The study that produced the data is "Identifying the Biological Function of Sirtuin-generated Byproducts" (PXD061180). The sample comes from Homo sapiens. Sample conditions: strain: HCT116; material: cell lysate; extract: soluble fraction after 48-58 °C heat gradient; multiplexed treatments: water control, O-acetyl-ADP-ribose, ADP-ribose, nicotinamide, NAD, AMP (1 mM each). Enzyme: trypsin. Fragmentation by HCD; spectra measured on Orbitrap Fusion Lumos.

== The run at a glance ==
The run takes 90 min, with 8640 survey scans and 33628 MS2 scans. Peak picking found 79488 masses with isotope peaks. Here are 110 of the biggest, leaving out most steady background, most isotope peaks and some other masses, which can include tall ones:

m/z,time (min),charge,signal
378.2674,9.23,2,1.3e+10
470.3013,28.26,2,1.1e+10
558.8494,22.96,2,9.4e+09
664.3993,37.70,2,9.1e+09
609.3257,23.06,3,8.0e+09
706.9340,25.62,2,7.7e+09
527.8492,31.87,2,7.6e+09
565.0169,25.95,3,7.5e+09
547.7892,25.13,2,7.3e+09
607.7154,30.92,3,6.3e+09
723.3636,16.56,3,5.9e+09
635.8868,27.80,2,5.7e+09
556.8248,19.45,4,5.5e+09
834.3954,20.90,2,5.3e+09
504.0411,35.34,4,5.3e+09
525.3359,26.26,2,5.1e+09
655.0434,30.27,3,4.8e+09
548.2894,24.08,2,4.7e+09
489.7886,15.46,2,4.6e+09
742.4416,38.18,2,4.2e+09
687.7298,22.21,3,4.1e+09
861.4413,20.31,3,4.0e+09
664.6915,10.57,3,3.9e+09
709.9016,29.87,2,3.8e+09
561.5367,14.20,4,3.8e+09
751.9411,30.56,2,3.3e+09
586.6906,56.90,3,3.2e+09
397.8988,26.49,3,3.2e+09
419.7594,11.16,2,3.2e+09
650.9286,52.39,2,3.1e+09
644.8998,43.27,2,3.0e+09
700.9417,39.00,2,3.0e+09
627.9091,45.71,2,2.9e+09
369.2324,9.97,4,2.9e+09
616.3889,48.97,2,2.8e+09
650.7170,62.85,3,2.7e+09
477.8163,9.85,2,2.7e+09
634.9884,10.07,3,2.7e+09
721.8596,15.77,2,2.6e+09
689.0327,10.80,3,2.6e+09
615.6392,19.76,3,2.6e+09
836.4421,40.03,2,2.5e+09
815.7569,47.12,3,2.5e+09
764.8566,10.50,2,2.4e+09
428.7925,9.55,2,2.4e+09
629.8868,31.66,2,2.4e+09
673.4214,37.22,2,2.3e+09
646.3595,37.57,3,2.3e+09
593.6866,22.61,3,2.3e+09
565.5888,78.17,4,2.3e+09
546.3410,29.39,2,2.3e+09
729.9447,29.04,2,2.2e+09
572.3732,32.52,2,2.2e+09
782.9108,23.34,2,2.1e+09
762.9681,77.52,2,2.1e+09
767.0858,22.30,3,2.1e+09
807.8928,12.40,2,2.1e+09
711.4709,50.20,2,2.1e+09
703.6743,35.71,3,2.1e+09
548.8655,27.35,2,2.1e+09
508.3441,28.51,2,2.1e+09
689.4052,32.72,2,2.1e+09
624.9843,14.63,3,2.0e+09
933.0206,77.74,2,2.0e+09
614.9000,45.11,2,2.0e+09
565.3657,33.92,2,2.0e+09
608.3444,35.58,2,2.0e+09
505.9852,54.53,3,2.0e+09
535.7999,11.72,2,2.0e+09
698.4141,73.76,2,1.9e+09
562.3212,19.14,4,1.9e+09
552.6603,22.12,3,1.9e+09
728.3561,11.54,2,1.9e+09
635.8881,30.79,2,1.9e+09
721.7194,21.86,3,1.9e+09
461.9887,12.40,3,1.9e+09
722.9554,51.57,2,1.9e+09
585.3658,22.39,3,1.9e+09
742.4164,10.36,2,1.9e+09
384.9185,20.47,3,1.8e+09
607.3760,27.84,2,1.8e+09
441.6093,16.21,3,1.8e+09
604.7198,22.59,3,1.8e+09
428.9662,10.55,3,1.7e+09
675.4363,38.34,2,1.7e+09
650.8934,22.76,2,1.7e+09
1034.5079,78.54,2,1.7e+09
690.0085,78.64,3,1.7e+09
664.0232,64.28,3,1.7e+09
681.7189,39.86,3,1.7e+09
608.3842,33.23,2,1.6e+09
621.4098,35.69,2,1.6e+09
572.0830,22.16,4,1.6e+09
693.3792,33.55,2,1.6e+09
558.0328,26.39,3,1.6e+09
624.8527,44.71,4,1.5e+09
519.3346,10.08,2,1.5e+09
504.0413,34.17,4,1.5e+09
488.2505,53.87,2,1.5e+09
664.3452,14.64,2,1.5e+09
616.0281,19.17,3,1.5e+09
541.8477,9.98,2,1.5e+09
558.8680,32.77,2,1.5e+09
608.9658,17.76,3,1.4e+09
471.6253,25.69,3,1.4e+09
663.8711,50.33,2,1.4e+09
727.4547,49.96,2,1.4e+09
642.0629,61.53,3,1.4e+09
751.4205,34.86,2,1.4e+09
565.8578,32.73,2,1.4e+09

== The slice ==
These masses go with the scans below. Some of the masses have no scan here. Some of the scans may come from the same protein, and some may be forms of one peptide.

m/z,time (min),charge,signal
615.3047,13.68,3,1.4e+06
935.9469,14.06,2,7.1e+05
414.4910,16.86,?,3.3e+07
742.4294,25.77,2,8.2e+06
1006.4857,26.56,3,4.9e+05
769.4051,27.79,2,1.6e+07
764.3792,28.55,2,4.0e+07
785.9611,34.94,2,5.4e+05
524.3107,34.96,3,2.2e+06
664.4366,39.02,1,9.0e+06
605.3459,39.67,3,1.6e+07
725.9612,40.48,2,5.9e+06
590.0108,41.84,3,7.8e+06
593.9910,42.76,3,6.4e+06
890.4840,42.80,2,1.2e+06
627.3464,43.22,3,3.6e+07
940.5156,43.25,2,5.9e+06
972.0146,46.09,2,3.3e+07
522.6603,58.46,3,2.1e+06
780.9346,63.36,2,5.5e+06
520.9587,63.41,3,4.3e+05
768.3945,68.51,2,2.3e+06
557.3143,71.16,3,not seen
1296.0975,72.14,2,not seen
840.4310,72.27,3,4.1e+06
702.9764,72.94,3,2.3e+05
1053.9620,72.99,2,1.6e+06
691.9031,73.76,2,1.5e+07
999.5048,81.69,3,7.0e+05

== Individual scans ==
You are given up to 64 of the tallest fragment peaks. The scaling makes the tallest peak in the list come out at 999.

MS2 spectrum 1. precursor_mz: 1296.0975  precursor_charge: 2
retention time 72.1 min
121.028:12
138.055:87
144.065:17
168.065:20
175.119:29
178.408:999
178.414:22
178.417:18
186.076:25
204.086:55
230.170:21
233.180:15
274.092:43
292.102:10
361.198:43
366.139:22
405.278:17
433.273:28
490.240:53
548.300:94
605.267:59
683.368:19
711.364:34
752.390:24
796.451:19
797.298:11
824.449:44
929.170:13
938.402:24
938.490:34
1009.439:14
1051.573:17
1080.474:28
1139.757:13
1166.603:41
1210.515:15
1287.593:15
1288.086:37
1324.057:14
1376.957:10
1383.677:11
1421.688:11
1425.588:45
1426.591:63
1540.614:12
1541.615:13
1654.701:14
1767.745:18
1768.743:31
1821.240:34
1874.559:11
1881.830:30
First choice: [TMTpro]-QDYINLDESEAAAFDDEWR (confidence 0.99)
Protein: Myeloid leukemia factor 2 (MLF2, Q15773)
Ion assignments: 548.300 b2+, 1426.591 y12+ isotope, 605.267 y4+, 490.240 y3+, 1425.588 y12+, 824.449 b4+, 361.198 y2+, 1166.603 b7+, 1288.086 p-NH3++ isotope, 711.364 b3+, 938.490 b5+, 1768.743 y15+ isotope, 175.119 y1+, 433.273 b1+, 1080.474 y9+, 938.402 y7+, 683.368 a3+, 796.451 a4+, 1767.745 y15+, 1051.573 b6+, 405.278 a1+, 1287.593 p-NH3++, 1009.439 y8+, 1541.615 y13+ isotope, 1540.614 y13+

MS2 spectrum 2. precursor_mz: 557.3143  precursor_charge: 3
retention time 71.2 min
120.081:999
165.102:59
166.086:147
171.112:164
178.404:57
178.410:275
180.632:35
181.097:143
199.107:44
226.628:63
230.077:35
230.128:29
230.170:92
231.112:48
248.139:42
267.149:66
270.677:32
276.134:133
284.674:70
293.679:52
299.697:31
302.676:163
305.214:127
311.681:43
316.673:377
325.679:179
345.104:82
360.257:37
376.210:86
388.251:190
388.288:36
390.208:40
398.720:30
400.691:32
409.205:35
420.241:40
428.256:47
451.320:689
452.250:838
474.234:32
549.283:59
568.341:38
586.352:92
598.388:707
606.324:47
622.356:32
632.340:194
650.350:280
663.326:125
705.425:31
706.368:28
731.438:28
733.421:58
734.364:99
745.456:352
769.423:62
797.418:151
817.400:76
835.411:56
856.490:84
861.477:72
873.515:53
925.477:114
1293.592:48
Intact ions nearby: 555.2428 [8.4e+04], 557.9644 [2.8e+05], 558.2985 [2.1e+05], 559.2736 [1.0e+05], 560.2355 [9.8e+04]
First choice: [TMTpro]-M[Oxidation]PTFQFFK[TMTpro] (confidence 0.99)
Protein: Thioredoxin (TXN, P10599)
Ion assignments: 120.081 Imm-F, 452.250 b1+, 598.388 y2+, 451.320 y1+, 745.456 y3+, 650.350 b3+, 632.340 b3-H2O+, 171.112 int PT-CO, 797.418 b4+, 181.097 int PT-H2O, 276.134 int FQ, 305.214 whole tag, 925.477 b5+, 586.352 b3-CH4SO+, 856.490 y4-NH3+, 861.477 b5-CH4SO+, 769.423 a4+, 733.421 b4-CH4SO+, 873.515 y4+, 199.107 int PT, 248.139 int FQ-CO, 622.356 a3+, 474.234 int PTFQ, 299.697 y2++

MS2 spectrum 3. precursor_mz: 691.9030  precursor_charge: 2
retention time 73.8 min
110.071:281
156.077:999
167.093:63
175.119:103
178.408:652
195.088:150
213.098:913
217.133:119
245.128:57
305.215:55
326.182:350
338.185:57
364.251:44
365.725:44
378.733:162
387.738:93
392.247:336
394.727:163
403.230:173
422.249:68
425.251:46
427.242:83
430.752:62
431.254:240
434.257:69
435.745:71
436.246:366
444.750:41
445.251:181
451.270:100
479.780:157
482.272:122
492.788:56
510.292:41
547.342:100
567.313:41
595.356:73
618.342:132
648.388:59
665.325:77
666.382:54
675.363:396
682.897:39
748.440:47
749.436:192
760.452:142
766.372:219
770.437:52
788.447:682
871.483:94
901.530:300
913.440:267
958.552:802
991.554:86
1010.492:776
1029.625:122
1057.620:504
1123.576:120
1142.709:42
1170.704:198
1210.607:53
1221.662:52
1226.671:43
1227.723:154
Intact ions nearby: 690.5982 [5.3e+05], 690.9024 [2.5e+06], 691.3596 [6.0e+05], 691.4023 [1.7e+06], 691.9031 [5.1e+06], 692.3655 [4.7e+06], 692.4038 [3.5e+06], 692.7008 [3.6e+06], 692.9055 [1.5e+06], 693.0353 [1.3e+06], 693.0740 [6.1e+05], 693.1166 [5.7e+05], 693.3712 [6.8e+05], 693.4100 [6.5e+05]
First choice: [TMTpro]-SPEGLLGVLGH (confidence 0.99)
Protein: Mediator of RNA polymerase II transcription subunit 24 (MED24, O75448)
Ion assignments: 156.077 y1+, 213.098 y2+, 958.552 b7+, 788.447 b5+, 1057.620 b8+, 675.363 b4+, 326.182 y3+, 392.247 b1+, 901.530 b6+, 110.071 Imm-H, 1170.704 b9+, 1227.723 b10+, 195.088 y2-H2O+, 760.452 a5+, 618.342 b3+, 482.272 y5+, 1029.625 a8+, 991.554 y10+, 595.356 y6+, 305.215 whole tag, 770.437 b5-H2O+, 425.251 y4+, 364.251 a1+, 1142.709 a9+, 510.292 int PEGLL, 567.313 int PEGLLG, 682.897 p-H2O++

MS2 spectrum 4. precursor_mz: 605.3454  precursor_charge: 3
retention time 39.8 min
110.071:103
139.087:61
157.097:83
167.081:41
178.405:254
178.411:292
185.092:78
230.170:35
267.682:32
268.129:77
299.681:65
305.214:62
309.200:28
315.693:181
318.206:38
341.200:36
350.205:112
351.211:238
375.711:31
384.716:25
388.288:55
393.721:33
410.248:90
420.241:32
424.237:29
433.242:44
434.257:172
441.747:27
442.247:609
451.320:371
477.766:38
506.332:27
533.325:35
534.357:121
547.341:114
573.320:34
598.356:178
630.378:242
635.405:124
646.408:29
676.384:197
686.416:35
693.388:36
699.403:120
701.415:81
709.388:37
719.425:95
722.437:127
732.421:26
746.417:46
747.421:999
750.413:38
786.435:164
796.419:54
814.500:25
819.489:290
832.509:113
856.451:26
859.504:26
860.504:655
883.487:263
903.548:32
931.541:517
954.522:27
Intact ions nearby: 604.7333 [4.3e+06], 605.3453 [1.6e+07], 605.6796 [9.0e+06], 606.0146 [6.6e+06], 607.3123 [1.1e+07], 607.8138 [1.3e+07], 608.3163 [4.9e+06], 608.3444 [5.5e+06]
First choice: [TMTpro]-EIT[Formyl]ALAPSTM[Oxidation]K[TMTpro] (confidence 0.80)
Protein: Actin, cytoplasmic 2 (ACTG1, P63261) (or a close relative), if the peptide is right
Ion assignments: 747.421 b4+, 860.504 b5+, 442.247 y5++, 931.541 b6+, 451.320 y1+, 819.489 y5-CH4SO+, 883.487 y5+, 676.384 b3+, 598.356 y2+, 434.257 b1+, 786.435 y4+, 722.437 y4-CH4SO+, 635.405 y3-CH4SO+, 534.357 y2-CH4SO+, 699.403 y3+, 547.341 b2+, 832.509 a5+, 350.205 y3++, 719.425 a4+, 410.248 y5-CH4SO++, 157.097 int PS-CO, 185.092 int PS, 299.681 y2++, 305.214 whole tag, 433.242 y5-H2O++, 167.081 int PS-H2O, 477.766 y6++, 318.206 y3-CH4SO++, 341.200 y3-H2O++, 393.721 y4++, 903.548 a6+, 267.682 y2-CH4SO++, 954.522 y6+, 384.716 y4-H2O++

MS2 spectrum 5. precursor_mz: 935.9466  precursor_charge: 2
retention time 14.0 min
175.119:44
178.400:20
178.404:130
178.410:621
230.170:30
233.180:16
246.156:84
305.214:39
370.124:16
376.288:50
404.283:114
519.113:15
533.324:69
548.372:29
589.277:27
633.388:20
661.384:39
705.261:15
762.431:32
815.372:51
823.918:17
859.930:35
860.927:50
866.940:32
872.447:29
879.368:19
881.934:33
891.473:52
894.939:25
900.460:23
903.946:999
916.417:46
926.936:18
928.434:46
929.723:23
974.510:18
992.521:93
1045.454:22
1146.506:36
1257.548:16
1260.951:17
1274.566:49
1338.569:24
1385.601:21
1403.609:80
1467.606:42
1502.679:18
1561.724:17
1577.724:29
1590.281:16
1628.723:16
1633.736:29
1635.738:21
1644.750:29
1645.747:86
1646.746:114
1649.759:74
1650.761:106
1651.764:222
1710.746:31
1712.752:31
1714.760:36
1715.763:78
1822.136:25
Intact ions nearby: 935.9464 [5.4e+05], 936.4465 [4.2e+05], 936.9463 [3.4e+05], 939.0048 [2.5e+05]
First choice: [TMTpro]-VEQTETPEM[Oxidation]MEAR (confidence 0.50); else [TMTpro]-VEQTETPEMM[Oxidation]EAR (confidence 0.50)
The fragments leave the site open.
Protein: DNA mismatch repair protein Msh6 (MSH6, P52701)
Ion assignments for the leading candidate: 903.946 p-CH4SO++, 404.283 b1+, 992.521 b6+, 246.156 y2+, 1403.609 y12-CH4SO+, 533.324 b2+, 891.473 b5+, 815.372 y7-CH4SO+, 376.288 a1+, 1274.566 y11-CH4SO+, 916.417 y8-CH4SO+, 175.119 y1+, 1467.606 y12+, 305.214 whole tag, 661.384 b3+, 1146.506 y10-CH4SO+, 762.431 b4+, 589.277 y5-CH4SO+, 1338.569 y11+, 1045.454 y9-CH4SO+, 633.388 a3+, 879.368 y7+, 926.936 p-H2O++, 974.510 b6-H2O+

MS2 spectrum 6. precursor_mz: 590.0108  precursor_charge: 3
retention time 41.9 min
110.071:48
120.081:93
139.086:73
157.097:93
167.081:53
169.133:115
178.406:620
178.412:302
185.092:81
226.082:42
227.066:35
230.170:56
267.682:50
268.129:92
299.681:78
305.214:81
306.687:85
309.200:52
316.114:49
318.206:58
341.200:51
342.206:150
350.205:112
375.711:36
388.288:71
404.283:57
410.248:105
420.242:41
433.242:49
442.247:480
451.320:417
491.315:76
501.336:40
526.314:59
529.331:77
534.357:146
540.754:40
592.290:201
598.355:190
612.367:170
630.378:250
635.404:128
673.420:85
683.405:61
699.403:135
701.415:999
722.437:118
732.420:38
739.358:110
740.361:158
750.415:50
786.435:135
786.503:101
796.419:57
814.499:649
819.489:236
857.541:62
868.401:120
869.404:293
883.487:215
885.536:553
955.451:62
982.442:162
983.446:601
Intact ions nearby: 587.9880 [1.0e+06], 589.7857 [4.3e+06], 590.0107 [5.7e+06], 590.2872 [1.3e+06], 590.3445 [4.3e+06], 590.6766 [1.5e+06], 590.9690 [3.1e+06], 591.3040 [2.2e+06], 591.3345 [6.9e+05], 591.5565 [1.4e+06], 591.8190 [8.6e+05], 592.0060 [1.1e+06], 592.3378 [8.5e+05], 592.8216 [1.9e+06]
First choice: [TMTpro]-E[Dehydrated]ITALAPSTM[Oxidation]K[TMTpro] (confidence 0.70); else [TMTpro]-EIT[Dehydrated]ALAPSTM[Oxidation]K[TMTpro] (confidence 0.15)
The fragments leave the site open.
Protein: Actin, cytoplasmic 2 (ACTG1, P63261) (or a close relative)
Ion assignments for the leading candidate: 701.415 b4+, 814.499 b5+, 885.536 b6+, 442.247 y5++, 451.320 y1+, 630.378 b3+, 819.489 y5-CH4SO+, 883.487 y5+, 598.355 y2+, 612.367 b3-H2O+, 534.357 y2-CH4SO+, 786.435 y4+, 699.403 y3+, 635.404 y3-CH4SO+, 722.437 y4-CH4SO+, 350.205 y3++, 410.248 y5-CH4SO++, 786.503 a5+, 157.097 int PS-CO, 673.420 a4+, 185.092 int PS, 305.214 whole tag, 299.681 y2++, 529.331 b2+, 857.541 a6+, 683.405 b4-H2O+, 318.206 y3-CH4SO++, 167.081 int PS-H2O, 341.200 y3-H2O++, 267.682 y2-CH4SO++, 433.242 y5-H2O++, 501.336 a2+

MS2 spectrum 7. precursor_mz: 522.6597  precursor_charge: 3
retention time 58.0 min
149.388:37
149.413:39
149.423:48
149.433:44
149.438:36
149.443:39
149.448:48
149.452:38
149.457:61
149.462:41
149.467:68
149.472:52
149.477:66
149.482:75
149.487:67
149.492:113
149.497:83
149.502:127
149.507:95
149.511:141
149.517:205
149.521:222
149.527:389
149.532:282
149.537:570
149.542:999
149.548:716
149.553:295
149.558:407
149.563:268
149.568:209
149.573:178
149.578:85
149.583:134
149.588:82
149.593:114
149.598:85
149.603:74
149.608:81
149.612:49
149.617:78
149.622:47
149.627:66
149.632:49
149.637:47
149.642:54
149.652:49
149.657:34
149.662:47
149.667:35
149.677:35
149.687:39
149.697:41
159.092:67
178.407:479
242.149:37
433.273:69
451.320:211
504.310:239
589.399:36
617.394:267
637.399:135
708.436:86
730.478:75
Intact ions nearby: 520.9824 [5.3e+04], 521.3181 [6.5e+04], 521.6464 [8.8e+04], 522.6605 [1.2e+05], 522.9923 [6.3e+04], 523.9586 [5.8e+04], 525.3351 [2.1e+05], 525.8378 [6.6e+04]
First choice: [TMTpro]-QAILQAWK[TMTpro] (confidence 0.90)
Protein: Mediator of RNA polymerase II transcription subunit 24 (MED24, O75448)
Ion assignments: 617.394 b3+, 504.310 b2+, 451.320 y1+, 637.399 y2+, 708.436 y3+, 730.478 b4+, 433.273 b1+, 159.092 Imm-W, 589.399 a3+

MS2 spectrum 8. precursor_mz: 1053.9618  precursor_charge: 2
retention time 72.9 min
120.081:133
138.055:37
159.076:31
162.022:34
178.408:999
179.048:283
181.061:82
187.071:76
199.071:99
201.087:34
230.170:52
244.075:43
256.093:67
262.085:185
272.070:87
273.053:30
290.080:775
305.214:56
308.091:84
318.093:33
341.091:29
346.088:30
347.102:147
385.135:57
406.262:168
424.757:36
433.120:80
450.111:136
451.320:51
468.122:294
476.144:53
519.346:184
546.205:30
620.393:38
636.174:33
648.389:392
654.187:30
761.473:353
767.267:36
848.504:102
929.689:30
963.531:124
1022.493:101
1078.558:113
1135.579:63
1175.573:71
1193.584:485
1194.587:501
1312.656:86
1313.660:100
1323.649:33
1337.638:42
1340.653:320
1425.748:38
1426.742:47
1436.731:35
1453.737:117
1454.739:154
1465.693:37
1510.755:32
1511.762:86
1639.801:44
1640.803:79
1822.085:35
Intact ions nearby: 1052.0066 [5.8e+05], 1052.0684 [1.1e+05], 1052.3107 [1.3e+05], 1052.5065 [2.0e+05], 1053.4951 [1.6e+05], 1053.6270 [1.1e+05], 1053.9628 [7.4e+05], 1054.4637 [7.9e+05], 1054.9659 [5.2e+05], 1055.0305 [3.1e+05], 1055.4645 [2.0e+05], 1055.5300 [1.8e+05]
First choice: [TMTpro]-TIELSDDDFLGEC[Carbamidomethyl]EC[Carbamidomethyl] (confidence 0.99)
Protein: Copine-3 (CPNE3, O75131)
Ion assignments: 290.080 y2-H2O+, 1194.587 b8+ isotope, 1193.584 b8+, 648.389 b3+, 761.473 b4+, 1340.653 b9+, 468.122 y3+, 179.048 y1+, 519.346 b2+, 406.262 b1+, 1454.739 b10+ isotope, 347.102 int GEC[Carbamidomethyl], 450.111 y3-H2O+, 120.081 Imm-F, 963.531 b6+, 1453.737 b10+, 1078.558 b7+, 848.504 b5+, 1313.660 a9+ isotope, 1312.656 a9+, 308.091 y2+, 433.120 int SDDD, 1640.803 b12+ isotope, 187.071 int GE, 1175.573 b8-H2O+, 305.214 whole tag, 476.144 int GEC[Carbamidomethyl]E, 1426.742 a10+ isotope, 1639.801 b12+, 1425.748 a10+, 620.393 a3+, 767.267 y6+, 636.174 y5-H2O+, 318.093 int SDD, 1510.755 b11+, 159.076 int GE-CO, 654.187 y5+, 346.088 int DDD

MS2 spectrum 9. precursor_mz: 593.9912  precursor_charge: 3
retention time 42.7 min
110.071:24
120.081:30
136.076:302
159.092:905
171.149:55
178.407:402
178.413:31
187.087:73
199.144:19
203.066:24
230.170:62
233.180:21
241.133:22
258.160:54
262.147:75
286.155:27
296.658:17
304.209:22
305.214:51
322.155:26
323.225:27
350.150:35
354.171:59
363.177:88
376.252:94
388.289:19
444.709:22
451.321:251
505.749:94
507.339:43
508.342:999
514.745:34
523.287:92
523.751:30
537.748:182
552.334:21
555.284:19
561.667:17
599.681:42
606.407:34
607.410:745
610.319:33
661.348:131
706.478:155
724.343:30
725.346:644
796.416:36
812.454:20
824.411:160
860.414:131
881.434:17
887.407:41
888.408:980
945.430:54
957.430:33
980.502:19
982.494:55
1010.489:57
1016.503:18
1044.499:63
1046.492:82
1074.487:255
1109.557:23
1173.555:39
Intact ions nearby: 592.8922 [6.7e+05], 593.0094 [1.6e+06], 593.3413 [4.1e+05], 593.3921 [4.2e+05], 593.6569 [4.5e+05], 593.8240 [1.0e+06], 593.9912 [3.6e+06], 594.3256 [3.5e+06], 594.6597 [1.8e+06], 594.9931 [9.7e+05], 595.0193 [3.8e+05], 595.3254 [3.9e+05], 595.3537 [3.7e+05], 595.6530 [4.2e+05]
First choice: [TMTpro]-AM[Oxidation]SDYWVVGK[TMTpro] (confidence 0.99)
Protein: Vacuolar fusion protein CCZ1 homolog (CCZ1, P86791)
Ion assignments: 508.342 y2+, 888.408 b5+, 159.092 Imm-W, 607.410 y3+, 725.346 b4+, 136.076 Imm-Y, 1074.487 b6+, 451.321 y1+, 824.411 b5-CH4SO+, 706.478 y4+, 860.414 a5+, 661.348 b4-CH4SO+, 376.252 b1+, 523.287 b2+, 1046.492 a6+, 1010.489 b6-CH4SO+, 171.149 int VV-CO, 258.160 int WV-CO, 305.214 whole tag, 1173.555 b7+, 350.150 int YW, 610.319 b3+, 286.155 int WV, 322.155 int YW-CO, 203.066 int SD, 1109.557 b7-CH4SO+, 304.209 y3++, 199.144 int VV

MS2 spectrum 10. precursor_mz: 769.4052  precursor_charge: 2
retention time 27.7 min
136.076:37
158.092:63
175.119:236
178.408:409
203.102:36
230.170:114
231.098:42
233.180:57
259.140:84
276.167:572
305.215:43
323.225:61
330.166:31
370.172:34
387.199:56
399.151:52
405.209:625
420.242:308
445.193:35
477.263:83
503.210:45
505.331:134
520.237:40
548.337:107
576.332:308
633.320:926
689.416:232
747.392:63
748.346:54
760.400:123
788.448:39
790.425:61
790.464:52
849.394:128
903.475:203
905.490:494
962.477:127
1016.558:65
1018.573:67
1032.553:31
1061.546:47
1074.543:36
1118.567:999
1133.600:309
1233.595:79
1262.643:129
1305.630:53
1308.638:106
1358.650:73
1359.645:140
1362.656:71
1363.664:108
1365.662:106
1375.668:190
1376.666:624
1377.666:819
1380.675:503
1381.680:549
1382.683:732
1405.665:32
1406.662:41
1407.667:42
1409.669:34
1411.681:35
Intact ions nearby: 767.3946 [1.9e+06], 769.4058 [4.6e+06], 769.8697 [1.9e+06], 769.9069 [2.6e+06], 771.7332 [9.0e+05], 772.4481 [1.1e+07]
First choice: [TMTpro]-DGVITDLDETR (confidence 0.99)
Protein: Copine-3 (CPNE3, O75131)
Ion assignments: 1118.567 y10+, 633.320 y5+, 405.209 y3+, 276.167 y2+, 905.490 b6+, 1133.600 b8+, 576.332 b3+, 420.242 b1+, 175.119 y1+, 689.416 b4+, 1262.643 b9+, 849.394 y7+, 962.477 y8+, 760.400 p-H2O++, 548.337 a3+, 259.140 y2-NH3+, 477.263 b2+, 1018.573 b7+, 158.092 y1-NH3+, 387.199 y3-H2O+, 748.346 y6+, 790.464 b5+, 1061.546 y9+, 503.210 y4-NH3+, 305.215 whole tag, 231.098 int ET, 520.237 y4+, 203.102 int ET-CO, 445.193 int TDLD, 330.166 int ITD

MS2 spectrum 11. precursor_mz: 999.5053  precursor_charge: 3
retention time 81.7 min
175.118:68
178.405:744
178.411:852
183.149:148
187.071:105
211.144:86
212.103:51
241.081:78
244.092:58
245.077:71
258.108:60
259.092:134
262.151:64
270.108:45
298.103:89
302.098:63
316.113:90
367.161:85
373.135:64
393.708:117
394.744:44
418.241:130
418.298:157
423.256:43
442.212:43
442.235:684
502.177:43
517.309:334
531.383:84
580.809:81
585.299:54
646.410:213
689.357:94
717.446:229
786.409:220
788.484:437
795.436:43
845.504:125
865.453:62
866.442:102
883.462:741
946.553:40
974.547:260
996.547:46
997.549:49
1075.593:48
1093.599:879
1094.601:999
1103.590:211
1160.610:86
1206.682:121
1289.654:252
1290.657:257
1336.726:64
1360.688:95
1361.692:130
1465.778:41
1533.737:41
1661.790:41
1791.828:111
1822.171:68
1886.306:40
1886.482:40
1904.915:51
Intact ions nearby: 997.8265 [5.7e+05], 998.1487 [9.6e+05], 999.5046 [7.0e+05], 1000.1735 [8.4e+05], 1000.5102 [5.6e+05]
First choice: [TMTpro]-LLDAAGEEGEAGDEELPLPPGDVGVSR (confidence 0.99)
Protein: Phosphatidylinositol 4-kinase type 2-beta (PI4K2B, Q8TCG2)
Ion assignments: 1094.601 y11+ isotope, 1093.599 y11+, 883.462 y9+, 442.235 y9++, 788.484 b5+, 517.309 y5+, 974.547 b7+, 1290.657 b10+ isotope, 1289.654 b10+, 717.446 b4+, 786.409 y8+, 646.410 b3+, 1103.590 b8+, 418.298 b1+, 183.149 int LP-CO, 259.092 int EE, 1361.692 b11+ isotope, 418.241 y4+, 845.504 b6+, 1206.682 y12+, 393.708 y8++, 187.071 int DA, 866.442 y9-NH3+, 1360.688 b11+, 689.357 y7+, 316.113 int GEE, 298.103 int GEE-H2O, 1160.610 b9+, 211.144 int LP, 367.161 int PPGD, 531.383 b2+, 241.081 int EE-H2O, 245.077 int DE, 175.118 y1+, 373.135 int GEEG, 262.151 y2+, 302.098 int GDE, 865.453 y9-H2O+, 258.108 int DAA, 244.092 int AGD, 997.549 y10+ isotope, 1075.593 y11-H2O+, 996.547 y10+, 270.108 int PGD, 1661.790 b14+, 946.553 a7+

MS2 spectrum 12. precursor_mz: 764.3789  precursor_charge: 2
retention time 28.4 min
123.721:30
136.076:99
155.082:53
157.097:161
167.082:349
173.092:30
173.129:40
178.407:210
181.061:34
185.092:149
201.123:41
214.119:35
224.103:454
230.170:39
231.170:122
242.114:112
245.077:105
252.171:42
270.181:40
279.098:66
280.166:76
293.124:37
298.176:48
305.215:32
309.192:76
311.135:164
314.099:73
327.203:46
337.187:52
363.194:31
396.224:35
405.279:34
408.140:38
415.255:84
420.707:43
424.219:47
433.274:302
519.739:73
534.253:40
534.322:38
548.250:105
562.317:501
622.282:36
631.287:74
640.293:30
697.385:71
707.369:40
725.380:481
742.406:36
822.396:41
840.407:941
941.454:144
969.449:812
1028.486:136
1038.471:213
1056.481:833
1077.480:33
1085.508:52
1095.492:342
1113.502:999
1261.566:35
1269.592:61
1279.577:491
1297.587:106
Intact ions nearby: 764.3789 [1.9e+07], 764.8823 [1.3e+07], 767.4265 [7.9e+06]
First choice: [TMTpro]-QEYDESGPSIV (confidence 0.99)
Protein: Actin, cytoplasmic 2 (ACTG1, P63261) (or a close relative)
Ion assignments: 1113.502 b7+, 840.407 b4+, 1056.481 b6+, 969.449 b5+, 562.317 b2+, 1279.577 b9-H2O+, 725.380 b3+, 224.103 int SGP-H2O, 167.082 int PS-H2O, 1095.492 y10+, 433.274 b1+, 1038.471 b6-H2O+, 157.097 int PS-CO, 185.092 int PS, 941.454 a5+, 1028.486 a6+, 231.170 y2+, 242.114 int SGP, 1297.587 b9+, 245.077 int DE, 136.076 Imm-Y, 415.255 y4+, 280.166 int PSI-H2O, 697.385 a3+, 279.098 int YD, 1269.592 a9+, 155.082 int GP, 1085.508 a7+, 298.176 int PSI, 822.396 b4-H2O+, 201.123 int SI, 707.369 b3-H2O+, 173.129 int SI-CO, 534.322 a2+, 408.140 int EYD, 405.279 a1+, 1077.480 y10-H2O+, 305.215 whole tag

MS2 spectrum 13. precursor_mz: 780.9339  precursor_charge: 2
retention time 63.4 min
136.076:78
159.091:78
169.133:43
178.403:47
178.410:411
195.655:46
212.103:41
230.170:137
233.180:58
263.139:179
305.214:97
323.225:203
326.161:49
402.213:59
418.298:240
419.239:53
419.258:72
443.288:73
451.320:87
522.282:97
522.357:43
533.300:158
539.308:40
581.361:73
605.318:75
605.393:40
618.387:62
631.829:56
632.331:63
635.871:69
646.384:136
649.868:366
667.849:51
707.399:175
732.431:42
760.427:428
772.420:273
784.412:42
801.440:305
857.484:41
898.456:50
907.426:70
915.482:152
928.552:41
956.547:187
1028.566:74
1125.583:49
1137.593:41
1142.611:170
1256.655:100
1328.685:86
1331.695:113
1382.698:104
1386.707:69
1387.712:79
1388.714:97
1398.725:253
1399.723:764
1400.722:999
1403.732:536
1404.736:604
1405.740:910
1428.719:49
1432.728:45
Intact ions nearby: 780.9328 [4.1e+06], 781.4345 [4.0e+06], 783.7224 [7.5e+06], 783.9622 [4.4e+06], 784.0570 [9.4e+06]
First choice: [TMTpro]-NNLNPVWRPF (confidence 0.99)
Protein: Copine-3 (CPNE3, O75131)
Ion assignments: 760.427 b4+, 649.868 b8++, 801.440 y6+, 772.420 p-NH3++, 956.547 b6+, 263.139 y2+, 533.300 b2+, 915.482 y7+, 646.384 b3+, 305.214 whole tag, 159.091 Imm-W, 605.318 y4+, 1028.566 y8+, 419.258 b1+, 618.387 a3+, 402.213 y3-NH3+, 419.239 y3+, 898.456 y7-NH3+, 784.412 y6-NH3+, 732.431 a4+, 928.552 a6+, 857.484 b5+, 539.308 int PVWR

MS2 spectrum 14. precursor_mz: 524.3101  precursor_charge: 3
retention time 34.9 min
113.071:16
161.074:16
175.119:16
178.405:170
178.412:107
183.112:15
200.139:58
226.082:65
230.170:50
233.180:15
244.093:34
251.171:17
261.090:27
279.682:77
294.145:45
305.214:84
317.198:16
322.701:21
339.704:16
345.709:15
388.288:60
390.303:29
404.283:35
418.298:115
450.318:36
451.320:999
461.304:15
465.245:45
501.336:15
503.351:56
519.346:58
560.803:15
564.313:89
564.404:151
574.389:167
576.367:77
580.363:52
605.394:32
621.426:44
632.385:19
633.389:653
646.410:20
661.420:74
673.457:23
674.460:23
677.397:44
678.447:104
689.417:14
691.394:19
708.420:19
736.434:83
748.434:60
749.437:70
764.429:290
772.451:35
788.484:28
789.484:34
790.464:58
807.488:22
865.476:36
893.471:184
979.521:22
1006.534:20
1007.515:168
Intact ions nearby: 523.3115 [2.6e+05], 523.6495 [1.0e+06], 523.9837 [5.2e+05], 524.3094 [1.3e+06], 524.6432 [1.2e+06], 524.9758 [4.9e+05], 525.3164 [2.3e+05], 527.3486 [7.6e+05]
First choice: [TMTpro]-LTGGMENIK[TMTpro] (confidence 0.99)
Protein: Molybdenum cofactor sulfurase (MOCOS, Q96EN8)
Ion assignments: 451.320 y1+, 633.389 b4+, 764.429 b5+, 893.471 b6+, 1007.515 b7+, 564.404 y2+, 418.298 b1+, 678.447 y3+, 305.214 whole tag, 736.434 a5+, 576.367 b3+, 661.420 y3-NH3+, 226.082 int EN-H2O, 519.346 b2+, 790.464 y4-NH3+, 865.476 a6+, 244.093 int EN, 789.484 y4-H2O+, 605.394 a4+, 390.303 a1+, 261.090 int ME, 979.521 a7+, 807.488 y4+, 501.336 b2-H2O+

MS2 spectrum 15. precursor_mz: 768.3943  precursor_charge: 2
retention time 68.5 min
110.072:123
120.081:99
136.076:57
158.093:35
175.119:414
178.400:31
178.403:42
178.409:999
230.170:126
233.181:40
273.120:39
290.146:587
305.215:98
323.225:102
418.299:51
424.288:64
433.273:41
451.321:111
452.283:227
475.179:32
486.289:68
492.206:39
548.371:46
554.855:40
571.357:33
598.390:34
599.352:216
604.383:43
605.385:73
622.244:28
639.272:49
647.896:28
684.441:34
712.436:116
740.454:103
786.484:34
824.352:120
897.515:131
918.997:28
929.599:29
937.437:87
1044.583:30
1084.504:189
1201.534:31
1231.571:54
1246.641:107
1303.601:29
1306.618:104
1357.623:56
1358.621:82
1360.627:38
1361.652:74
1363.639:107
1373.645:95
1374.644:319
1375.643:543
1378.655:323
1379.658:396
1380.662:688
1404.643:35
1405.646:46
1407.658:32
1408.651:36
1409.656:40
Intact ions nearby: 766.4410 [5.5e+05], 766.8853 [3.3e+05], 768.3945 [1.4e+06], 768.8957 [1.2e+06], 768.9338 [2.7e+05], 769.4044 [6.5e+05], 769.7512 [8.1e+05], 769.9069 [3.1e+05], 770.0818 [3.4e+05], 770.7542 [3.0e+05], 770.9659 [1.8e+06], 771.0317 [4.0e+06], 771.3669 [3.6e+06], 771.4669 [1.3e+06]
First choice: [TMTpro]-FFIGQFSDDR (confidence 0.99)
Protein: DNA mismatch repair protein Msh6 (MSH6, P52701)
Ion assignments: 290.146 y2+, 175.119 y1+, 452.283 b1+, 599.352 b2+, 1084.504 y9+, 897.515 b5+, 824.352 y7+, 712.436 b3+, 1246.641 b8+, 120.081 Imm-F, 305.215 whole tag, 937.437 y8+, 424.288 a1+, 639.272 y5+, 273.120 y2-NH3+, 492.206 y4+, 158.093 y1-NH3+, 684.441 a3+, 571.357 a2+, 475.179 y4-NH3+, 1044.583 b6+, 622.244 y5-NH3+

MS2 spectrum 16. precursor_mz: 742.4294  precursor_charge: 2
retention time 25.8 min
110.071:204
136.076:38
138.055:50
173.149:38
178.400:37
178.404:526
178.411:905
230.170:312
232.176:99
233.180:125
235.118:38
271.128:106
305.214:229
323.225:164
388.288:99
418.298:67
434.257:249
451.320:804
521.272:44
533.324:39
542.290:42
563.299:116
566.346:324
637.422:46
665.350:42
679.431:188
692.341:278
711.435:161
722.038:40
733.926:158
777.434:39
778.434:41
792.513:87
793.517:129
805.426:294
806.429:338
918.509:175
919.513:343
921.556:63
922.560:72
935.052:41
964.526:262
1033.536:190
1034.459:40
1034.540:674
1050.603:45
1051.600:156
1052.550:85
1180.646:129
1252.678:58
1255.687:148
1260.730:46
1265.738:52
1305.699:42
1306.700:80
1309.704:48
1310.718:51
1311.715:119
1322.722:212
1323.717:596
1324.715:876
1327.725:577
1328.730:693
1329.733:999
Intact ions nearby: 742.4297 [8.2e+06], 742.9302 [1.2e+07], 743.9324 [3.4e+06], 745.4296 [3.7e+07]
First choice: [TMTpro]-EEELLDK[TMTpro] (confidence 0.90); else [TMTpro]-EEELIDK[TMTpro] (confidence 0.10)
These differ only by I and L, which have the same mass.
Protein: Vacuolar fusion protein CCZ1 homolog (CCZ1, P86791) (or a close relative)
Ion assignments for the leading candidate: 451.320 y1+, 566.346 y2+, 805.426 b4+, 692.341 b3+, 434.257 b1+, 305.214 whole tag, 1033.536 b6+, 679.431 y3+, 918.509 b5+, 563.299 b2+, 792.513 y4+, 922.560 y5+ isotope, 921.556 y5+, 1050.603 y6+, 777.434 a4+

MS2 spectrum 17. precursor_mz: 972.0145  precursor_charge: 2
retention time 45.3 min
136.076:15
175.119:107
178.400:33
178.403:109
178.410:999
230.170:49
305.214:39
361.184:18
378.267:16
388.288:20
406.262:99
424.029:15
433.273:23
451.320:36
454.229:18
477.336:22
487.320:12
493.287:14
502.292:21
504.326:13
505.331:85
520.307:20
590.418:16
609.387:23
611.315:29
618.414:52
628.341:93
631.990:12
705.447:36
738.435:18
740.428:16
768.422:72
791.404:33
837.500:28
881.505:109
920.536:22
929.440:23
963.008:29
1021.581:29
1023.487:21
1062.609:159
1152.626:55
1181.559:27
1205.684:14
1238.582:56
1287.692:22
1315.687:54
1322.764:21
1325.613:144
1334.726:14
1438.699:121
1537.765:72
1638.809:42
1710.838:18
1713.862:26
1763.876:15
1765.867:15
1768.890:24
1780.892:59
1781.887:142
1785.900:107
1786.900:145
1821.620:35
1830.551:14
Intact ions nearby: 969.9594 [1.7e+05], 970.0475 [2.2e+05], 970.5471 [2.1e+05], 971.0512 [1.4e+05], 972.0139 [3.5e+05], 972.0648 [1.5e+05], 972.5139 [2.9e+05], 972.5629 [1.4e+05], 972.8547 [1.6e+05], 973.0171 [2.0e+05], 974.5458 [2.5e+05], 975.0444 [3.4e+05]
First choice: [TMTpro]-TVLSGGTTMYPGIADR (confidence 0.99)
Protein: Actin, cytoplasmic 2 (ACTG1, P63261) (or a close relative)
Ion assignments: 1325.613 y13+, 1438.699 y14+, 175.119 y1+, 406.262 b1+, 628.341 y6+, 505.331 b2+, 1537.765 y15+, 1238.582 y12+, 1152.626 b9+, 1315.687 b10+, 618.414 b3+, 305.214 whole tag, 705.447 b4+, 791.404 y7+, 611.315 y6-NH3+, 1021.581 b8+, 963.008 p-H2O++, 1181.559 y11+, 477.336 a2+, 920.536 b7+, 1287.692 a10+, 1023.487 y9+, 361.184 y3+, 454.229 int PGIAD, 590.418 a3+, 378.267 a1+, 136.076 Imm-Y, 487.320 b2-H2O+

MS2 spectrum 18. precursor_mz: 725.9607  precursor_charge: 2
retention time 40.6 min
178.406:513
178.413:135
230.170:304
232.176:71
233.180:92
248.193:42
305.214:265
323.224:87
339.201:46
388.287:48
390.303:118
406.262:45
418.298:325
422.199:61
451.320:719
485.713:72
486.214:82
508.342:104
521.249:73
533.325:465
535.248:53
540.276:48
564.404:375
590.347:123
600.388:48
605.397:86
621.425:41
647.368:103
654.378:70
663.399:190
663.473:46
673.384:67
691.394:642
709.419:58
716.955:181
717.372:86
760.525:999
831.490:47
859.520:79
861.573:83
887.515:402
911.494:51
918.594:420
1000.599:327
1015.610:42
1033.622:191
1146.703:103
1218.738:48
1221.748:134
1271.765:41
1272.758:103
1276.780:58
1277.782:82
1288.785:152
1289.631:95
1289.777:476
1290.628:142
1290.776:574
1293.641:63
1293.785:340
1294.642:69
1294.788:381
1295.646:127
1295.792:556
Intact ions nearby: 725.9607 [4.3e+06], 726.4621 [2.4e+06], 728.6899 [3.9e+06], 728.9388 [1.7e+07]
First choice: [TMTpro]-LDGTPVIK[TMTpro] (confidence 0.99)
Protein: Dynein axonemal light chain 1 (DNAL1, Q4LDG9)
Ion assignments: 760.525 y4+, 451.320 y1+, 691.394 b4+, 533.325 b2+, 918.594 y6+, 887.515 b6+, 564.404 y2+, 1000.599 b7+, 418.298 b1+, 305.214 whole tag, 1033.622 y7+, 663.399 a4+, 716.955 p-H2O++, 590.347 b3+, 390.303 a1+, 861.573 y5+, 859.520 a6+, 673.384 b4-H2O+, 663.473 y3+, 1015.610 y7-H2O+

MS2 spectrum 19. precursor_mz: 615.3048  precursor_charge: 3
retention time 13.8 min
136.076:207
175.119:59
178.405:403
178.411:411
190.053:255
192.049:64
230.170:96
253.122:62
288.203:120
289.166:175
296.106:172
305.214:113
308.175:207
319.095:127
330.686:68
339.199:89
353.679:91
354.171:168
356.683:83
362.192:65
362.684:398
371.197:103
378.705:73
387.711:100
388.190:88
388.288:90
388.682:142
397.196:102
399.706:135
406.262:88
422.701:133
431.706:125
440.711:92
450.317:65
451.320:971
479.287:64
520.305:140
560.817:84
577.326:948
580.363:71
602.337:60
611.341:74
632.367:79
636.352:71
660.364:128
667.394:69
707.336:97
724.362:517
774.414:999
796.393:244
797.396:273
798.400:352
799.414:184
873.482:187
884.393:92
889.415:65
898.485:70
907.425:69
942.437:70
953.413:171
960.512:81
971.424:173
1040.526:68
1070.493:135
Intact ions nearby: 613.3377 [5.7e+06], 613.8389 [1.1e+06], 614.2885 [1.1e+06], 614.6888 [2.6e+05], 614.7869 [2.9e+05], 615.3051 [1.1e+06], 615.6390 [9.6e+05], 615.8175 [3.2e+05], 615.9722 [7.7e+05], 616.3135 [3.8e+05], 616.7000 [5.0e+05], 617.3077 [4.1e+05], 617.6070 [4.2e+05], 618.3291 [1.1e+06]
First choice: [TMTpro]-TNGM[Oxidation]C[Carbamidomethyl]SVC[Carbamidomethyl]YK[TMTpro] (confidence 0.99)
Protein: AN1-type zinc finger protein 5 (ZFAND5, O76080) (or a close relative)
Ion assignments: 774.414 y3+, 451.320 y1+, 577.326 b3+, 724.362 b4+, 136.076 Imm-Y, 873.482 y4+, 971.424 b6+, 953.413 b6-H2O+, 520.305 b2+, 1070.493 b7+, 660.364 b4-CH4SO+, 305.214 whole tag, 387.711 y3++, 707.336 b4-NH3+, 884.393 b5+, 406.262 b1+, 960.512 y5+, 907.425 b6-CH4SO+

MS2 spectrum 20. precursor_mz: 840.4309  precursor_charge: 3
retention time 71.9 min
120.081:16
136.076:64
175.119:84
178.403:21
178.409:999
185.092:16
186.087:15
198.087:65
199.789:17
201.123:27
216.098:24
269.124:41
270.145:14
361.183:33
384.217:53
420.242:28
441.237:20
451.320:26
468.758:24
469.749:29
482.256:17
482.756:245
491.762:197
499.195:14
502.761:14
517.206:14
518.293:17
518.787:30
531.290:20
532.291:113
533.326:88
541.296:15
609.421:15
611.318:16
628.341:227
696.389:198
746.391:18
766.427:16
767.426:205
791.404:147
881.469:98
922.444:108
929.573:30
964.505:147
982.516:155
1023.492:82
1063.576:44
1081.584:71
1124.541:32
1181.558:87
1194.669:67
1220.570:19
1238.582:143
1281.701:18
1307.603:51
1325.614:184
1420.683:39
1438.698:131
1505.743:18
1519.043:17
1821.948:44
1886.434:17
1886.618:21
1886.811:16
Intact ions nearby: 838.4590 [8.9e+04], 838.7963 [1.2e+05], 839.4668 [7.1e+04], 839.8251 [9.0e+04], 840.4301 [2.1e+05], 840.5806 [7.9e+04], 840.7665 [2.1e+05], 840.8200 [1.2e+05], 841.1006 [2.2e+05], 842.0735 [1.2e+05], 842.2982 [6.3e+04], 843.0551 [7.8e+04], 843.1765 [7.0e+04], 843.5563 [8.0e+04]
Against scan 17, the neutral mass is about 576.26 Da heavier. Recurring here: scan 17's y3+, y6+, y7+, y9+, y11+, y12+, y13+ and y14+. Shifted by that mass: that scan's b1+ to 982.516 (b6+ here), b2+ to 1081.584 (b7+ here), b3+ to 1194.669 (b8+ here), b4+ to 1281.701 (b9+ here).
First choice: [TMTpro]-DLYANTVLSGGTTMYPGIADR (confidence 0.99)
Protein: Actin, cytoplasmic 2 (ACTG1, P63261) (or a close relative)
Ion assignments: 628.341 y6+, 767.426 b4+, 696.389 b3+, 1325.614 y13+, 982.516 b6+, 964.505 b6-H2O+, 791.404 y7+, 1238.582 y12+, 1438.698 y14+, 922.444 y8+, 881.469 b5+, 533.326 b2+, 1181.558 y11+, 175.119 y1+, 1023.492 y9+, 1081.584 b7+, 1194.669 b8+, 198.087 int NT-H2O, 136.076 Imm-Y, 1307.603 y13-H2O+, 1063.576 b7-H2O+, 1420.683 y14-H2O+, 361.183 y3+, 1124.541 y10+, 420.242 b1+, 201.123 int TV, 216.098 int NT, 531.290 y5+, 1220.570 y12-H2O+, 1281.701 b9+, 611.318 y6-NH3+, 186.087 int AN

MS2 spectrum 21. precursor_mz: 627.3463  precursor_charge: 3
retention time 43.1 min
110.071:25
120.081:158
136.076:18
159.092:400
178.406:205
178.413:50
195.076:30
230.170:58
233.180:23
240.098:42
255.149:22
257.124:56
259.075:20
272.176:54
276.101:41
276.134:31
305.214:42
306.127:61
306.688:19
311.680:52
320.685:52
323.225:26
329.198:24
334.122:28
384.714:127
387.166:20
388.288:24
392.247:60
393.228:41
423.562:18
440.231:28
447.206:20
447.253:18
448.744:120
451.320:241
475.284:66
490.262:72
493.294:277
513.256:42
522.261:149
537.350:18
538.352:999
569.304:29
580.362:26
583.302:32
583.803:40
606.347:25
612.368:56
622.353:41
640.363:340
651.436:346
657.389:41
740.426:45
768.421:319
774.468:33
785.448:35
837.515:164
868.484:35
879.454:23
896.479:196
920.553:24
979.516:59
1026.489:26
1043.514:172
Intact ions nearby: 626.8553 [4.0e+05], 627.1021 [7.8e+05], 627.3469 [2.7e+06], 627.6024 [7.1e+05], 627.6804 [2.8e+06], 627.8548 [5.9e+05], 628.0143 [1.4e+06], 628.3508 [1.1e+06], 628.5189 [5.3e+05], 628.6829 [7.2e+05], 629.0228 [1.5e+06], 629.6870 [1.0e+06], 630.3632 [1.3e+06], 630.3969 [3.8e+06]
First choice: [TMTpro]-STFQQM[Oxidation]WISK[TMTpro] (confidence 0.99)
Protein: Actin, cytoplasmic 2 (ACTG1, P63261) (or a close relative)
Ion assignments: 538.352 y2+, 159.092 Imm-W, 651.436 y3+, 640.363 b3+, 768.421 b4+, 493.294 b2+, 451.320 y1+, 896.479 b5+, 1043.514 b6+, 837.515 y4+, 120.081 Imm-F, 475.284 b2-H2O+, 306.127 int M[Oxidation]W-CO, 392.247 b1+, 979.516 b6-CH4SO+, 612.368 a3+, 257.124 int QQ, 740.426 a4+, 305.214 whole tag, 276.101 int QM[Oxidation], 622.353 b3-H2O+, 868.484 a5+, 276.134 int FQ, 334.122 int M[Oxidation]W, 1026.489 b6-NH3+, 920.553 y5-CH4SO+, 879.454 b5-NH3+, 447.206 int M[Oxidation]WI

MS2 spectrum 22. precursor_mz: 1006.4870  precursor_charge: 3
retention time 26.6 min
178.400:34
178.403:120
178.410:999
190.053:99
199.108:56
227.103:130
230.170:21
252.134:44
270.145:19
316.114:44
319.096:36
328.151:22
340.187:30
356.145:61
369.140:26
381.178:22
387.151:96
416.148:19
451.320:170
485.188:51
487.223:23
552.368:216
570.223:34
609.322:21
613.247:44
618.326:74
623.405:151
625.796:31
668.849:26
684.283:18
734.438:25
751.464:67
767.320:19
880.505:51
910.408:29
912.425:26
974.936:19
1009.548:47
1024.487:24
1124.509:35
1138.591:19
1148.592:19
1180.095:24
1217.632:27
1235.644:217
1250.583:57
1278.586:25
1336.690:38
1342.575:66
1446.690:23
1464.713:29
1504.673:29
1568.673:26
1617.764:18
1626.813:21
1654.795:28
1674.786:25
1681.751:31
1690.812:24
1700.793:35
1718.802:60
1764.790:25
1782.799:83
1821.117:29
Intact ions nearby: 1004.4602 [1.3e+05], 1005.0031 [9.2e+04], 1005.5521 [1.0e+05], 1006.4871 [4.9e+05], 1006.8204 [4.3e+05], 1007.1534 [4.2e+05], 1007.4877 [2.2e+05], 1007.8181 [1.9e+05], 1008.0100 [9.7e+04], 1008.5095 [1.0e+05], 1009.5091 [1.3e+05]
First choice: [Acetyl]-M[Oxidation]EPATAPRPDM[Oxidation]APELTPEEEQATK[TMTpro] (confidence 0.99)
Protein: Tyrosine-protein phosphatase non-receptor type 9 (PTPN9, P43378)
Ion assignments: 1235.644 y8+, 552.368 y2+, 451.320 y1+, 623.405 y3+, 227.103 int EP, 190.053 b1+, 387.151 int EEQ, 1782.799 b16+, 618.326 y8++, 751.464 y4+, 1342.575 b12+, 356.145 int PEE, 1718.802 b16-CH4SO+, 199.108 int TP, 880.505 y5+, 485.188 int PEEE, 1009.548 y6+, 252.134 int PAT-H2O, 613.247 int PEEEQ, 1336.690 y9+, 319.096 b2+, 1124.509 b10+, 570.223 b5-H2O+, 1681.751 b15+, 340.187 int PEL, 1504.673 b14-CH4SO+, 1217.632 y8-H2O+, 369.140 int EEQ-H2O, 668.849 y9++, 912.425 b8+, 1568.673 b14+, 1764.790 b16-H2O+, 1278.586 b12-CH4SO+, 734.438 y4-NH3+, 1180.095 y18++, 328.151 int TPE, 609.322 y8-H2O++, 1138.591 y7+, 416.148 b3+, 270.145 int PAT, 684.283 int PEEEQA, 1617.764 b15-CH4SO+

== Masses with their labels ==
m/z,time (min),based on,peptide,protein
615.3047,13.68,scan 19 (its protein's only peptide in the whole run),[TMTpro]-TNGM[Oxidation]C[Carbamidomethyl]SVC[Carbamidomethyl]YK[TMTpro],ZFAND5 (or a close relative) (rests on one peptide)
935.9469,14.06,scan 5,[TMTpro]-VEQTETPEM[Oxidation]MEAR (site uncertain),MSH6
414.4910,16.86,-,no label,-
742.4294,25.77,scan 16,[TMTpro]-EEELLDK[TMTpro],CCZ1 (or a close relative)
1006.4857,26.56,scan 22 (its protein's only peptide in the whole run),[Acetyl]-M[Oxidation]EPATAPRPDM[Oxidation]APELTPEEEQATK[TMTpro],PTPN9 (rests on one peptide)
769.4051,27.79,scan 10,[TMTpro]-DGVITDLDETR,CPNE3
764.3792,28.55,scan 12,[TMTpro]-QEYDESGPSIV,ACTG1 (or a close relative)
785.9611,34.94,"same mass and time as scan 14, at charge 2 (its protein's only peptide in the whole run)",[TMTpro]-LTGGMENIK[TMTpro],MOCOS (rests on one peptide)
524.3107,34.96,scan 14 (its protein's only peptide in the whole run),[TMTpro]-LTGGMENIK[TMTpro],MOCOS (rests on one peptide)
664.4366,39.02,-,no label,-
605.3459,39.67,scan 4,[TMTpro]-EIT[Formyl]ALAPSTM[Oxidation]K[TMTpro] (uncertain),"ACTG1 (or a close relative), if the peptide is right"
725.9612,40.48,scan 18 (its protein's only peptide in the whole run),[TMTpro]-LDGTPVIK[TMTpro],DNAL1 (rests on one peptide)
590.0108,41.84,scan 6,[TMTpro]-E[Dehydrated]ITALAPSTM[Oxidation]K[TMTpro] (site uncertain),ACTG1 (or a close relative)
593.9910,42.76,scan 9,[TMTpro]-AM[Oxidation]SDYWVVGK[TMTpro],CCZ1
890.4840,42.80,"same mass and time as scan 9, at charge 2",[TMTpro]-AM[Oxidation]SDYWVVGK[TMTpro],CCZ1
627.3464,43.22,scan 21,[TMTpro]-STFQQM[Oxidation]WISK[TMTpro],ACTG1 (or a close relative)
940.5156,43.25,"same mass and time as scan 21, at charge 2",[TMTpro]-STFQQM[Oxidation]WISK[TMTpro],ACTG1 (or a close relative)
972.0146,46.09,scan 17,[TMTpro]-TVLSGGTTMYPGIADR,ACTG1 (or a close relative)
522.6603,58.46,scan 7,[TMTpro]-QAILQAWK[TMTpro],MED24
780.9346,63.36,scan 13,[TMTpro]-NNLNPVWRPF,CPNE3
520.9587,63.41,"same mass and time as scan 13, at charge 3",[TMTpro]-NNLNPVWRPF,CPNE3
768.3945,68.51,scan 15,[TMTpro]-FFIGQFSDDR,MSH6
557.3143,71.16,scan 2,[TMTpro]-M[Oxidation]PTFQFFK[TMTpro],TXN
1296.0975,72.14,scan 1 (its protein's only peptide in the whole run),[TMTpro]-QDYINLDESEAAAFDDEWR,MLF2 (rests on one peptide)
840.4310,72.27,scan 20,[TMTpro]-DLYANTVLSGGTTMYPGIADR,ACTG1 (or a close relative)
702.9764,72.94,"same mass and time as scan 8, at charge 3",[TMTpro]-TIELSDDDFLGEC[Carbamidomethyl]EC[Carbamidomethyl],CPNE3
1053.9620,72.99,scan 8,[TMTpro]-TIELSDDDFLGEC[Carbamidomethyl]EC[Carbamidomethyl],CPNE3
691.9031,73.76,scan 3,[TMTpro]-SPEGLLGVLGH,MED24
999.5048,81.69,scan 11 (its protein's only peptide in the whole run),[TMTpro]-LLDAAGEEGEAGDEELPLPPGDVGVSR,PI4K2B (rests on one peptide)

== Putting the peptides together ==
- Scans 3 and 7: 2 peptides of Mediator of RNA polymerase II transcription subunit 24 (MED24, O75448). These scans cover residues 8-15 and 431-441 of its 989 residues.
- Scans 5 and 15: 2 peptides of DNA mismatch repair protein Msh6 (MSH6, P52701). These scans cover residues 483-495 and 568-577 of its 1360 residues.
- Scans 6, 12, 17, 20 and 21: 5 peptides of Actin, cytoplasmic 2 (ACTG1, P63261). These scans cover residues 292-312, 316-326 and 350-370 of its 375 residues. Each could also come from a close relative. Scan 4 may belong here too.
- Scans 8, 10 and 13: 3 peptides of Copine-3 (CPNE3, O75131). These scans cover residues 86-100, 185-194 and 428-438 of its 537 residues.
- Scans 9 and 16: 2 peptides of Vacuolar fusion protein CCZ1 homolog (CCZ1, P86791). These scans cover residues 126-132 and 433-442 of its 482 residues. 1 of the peptides could also come from a close relative.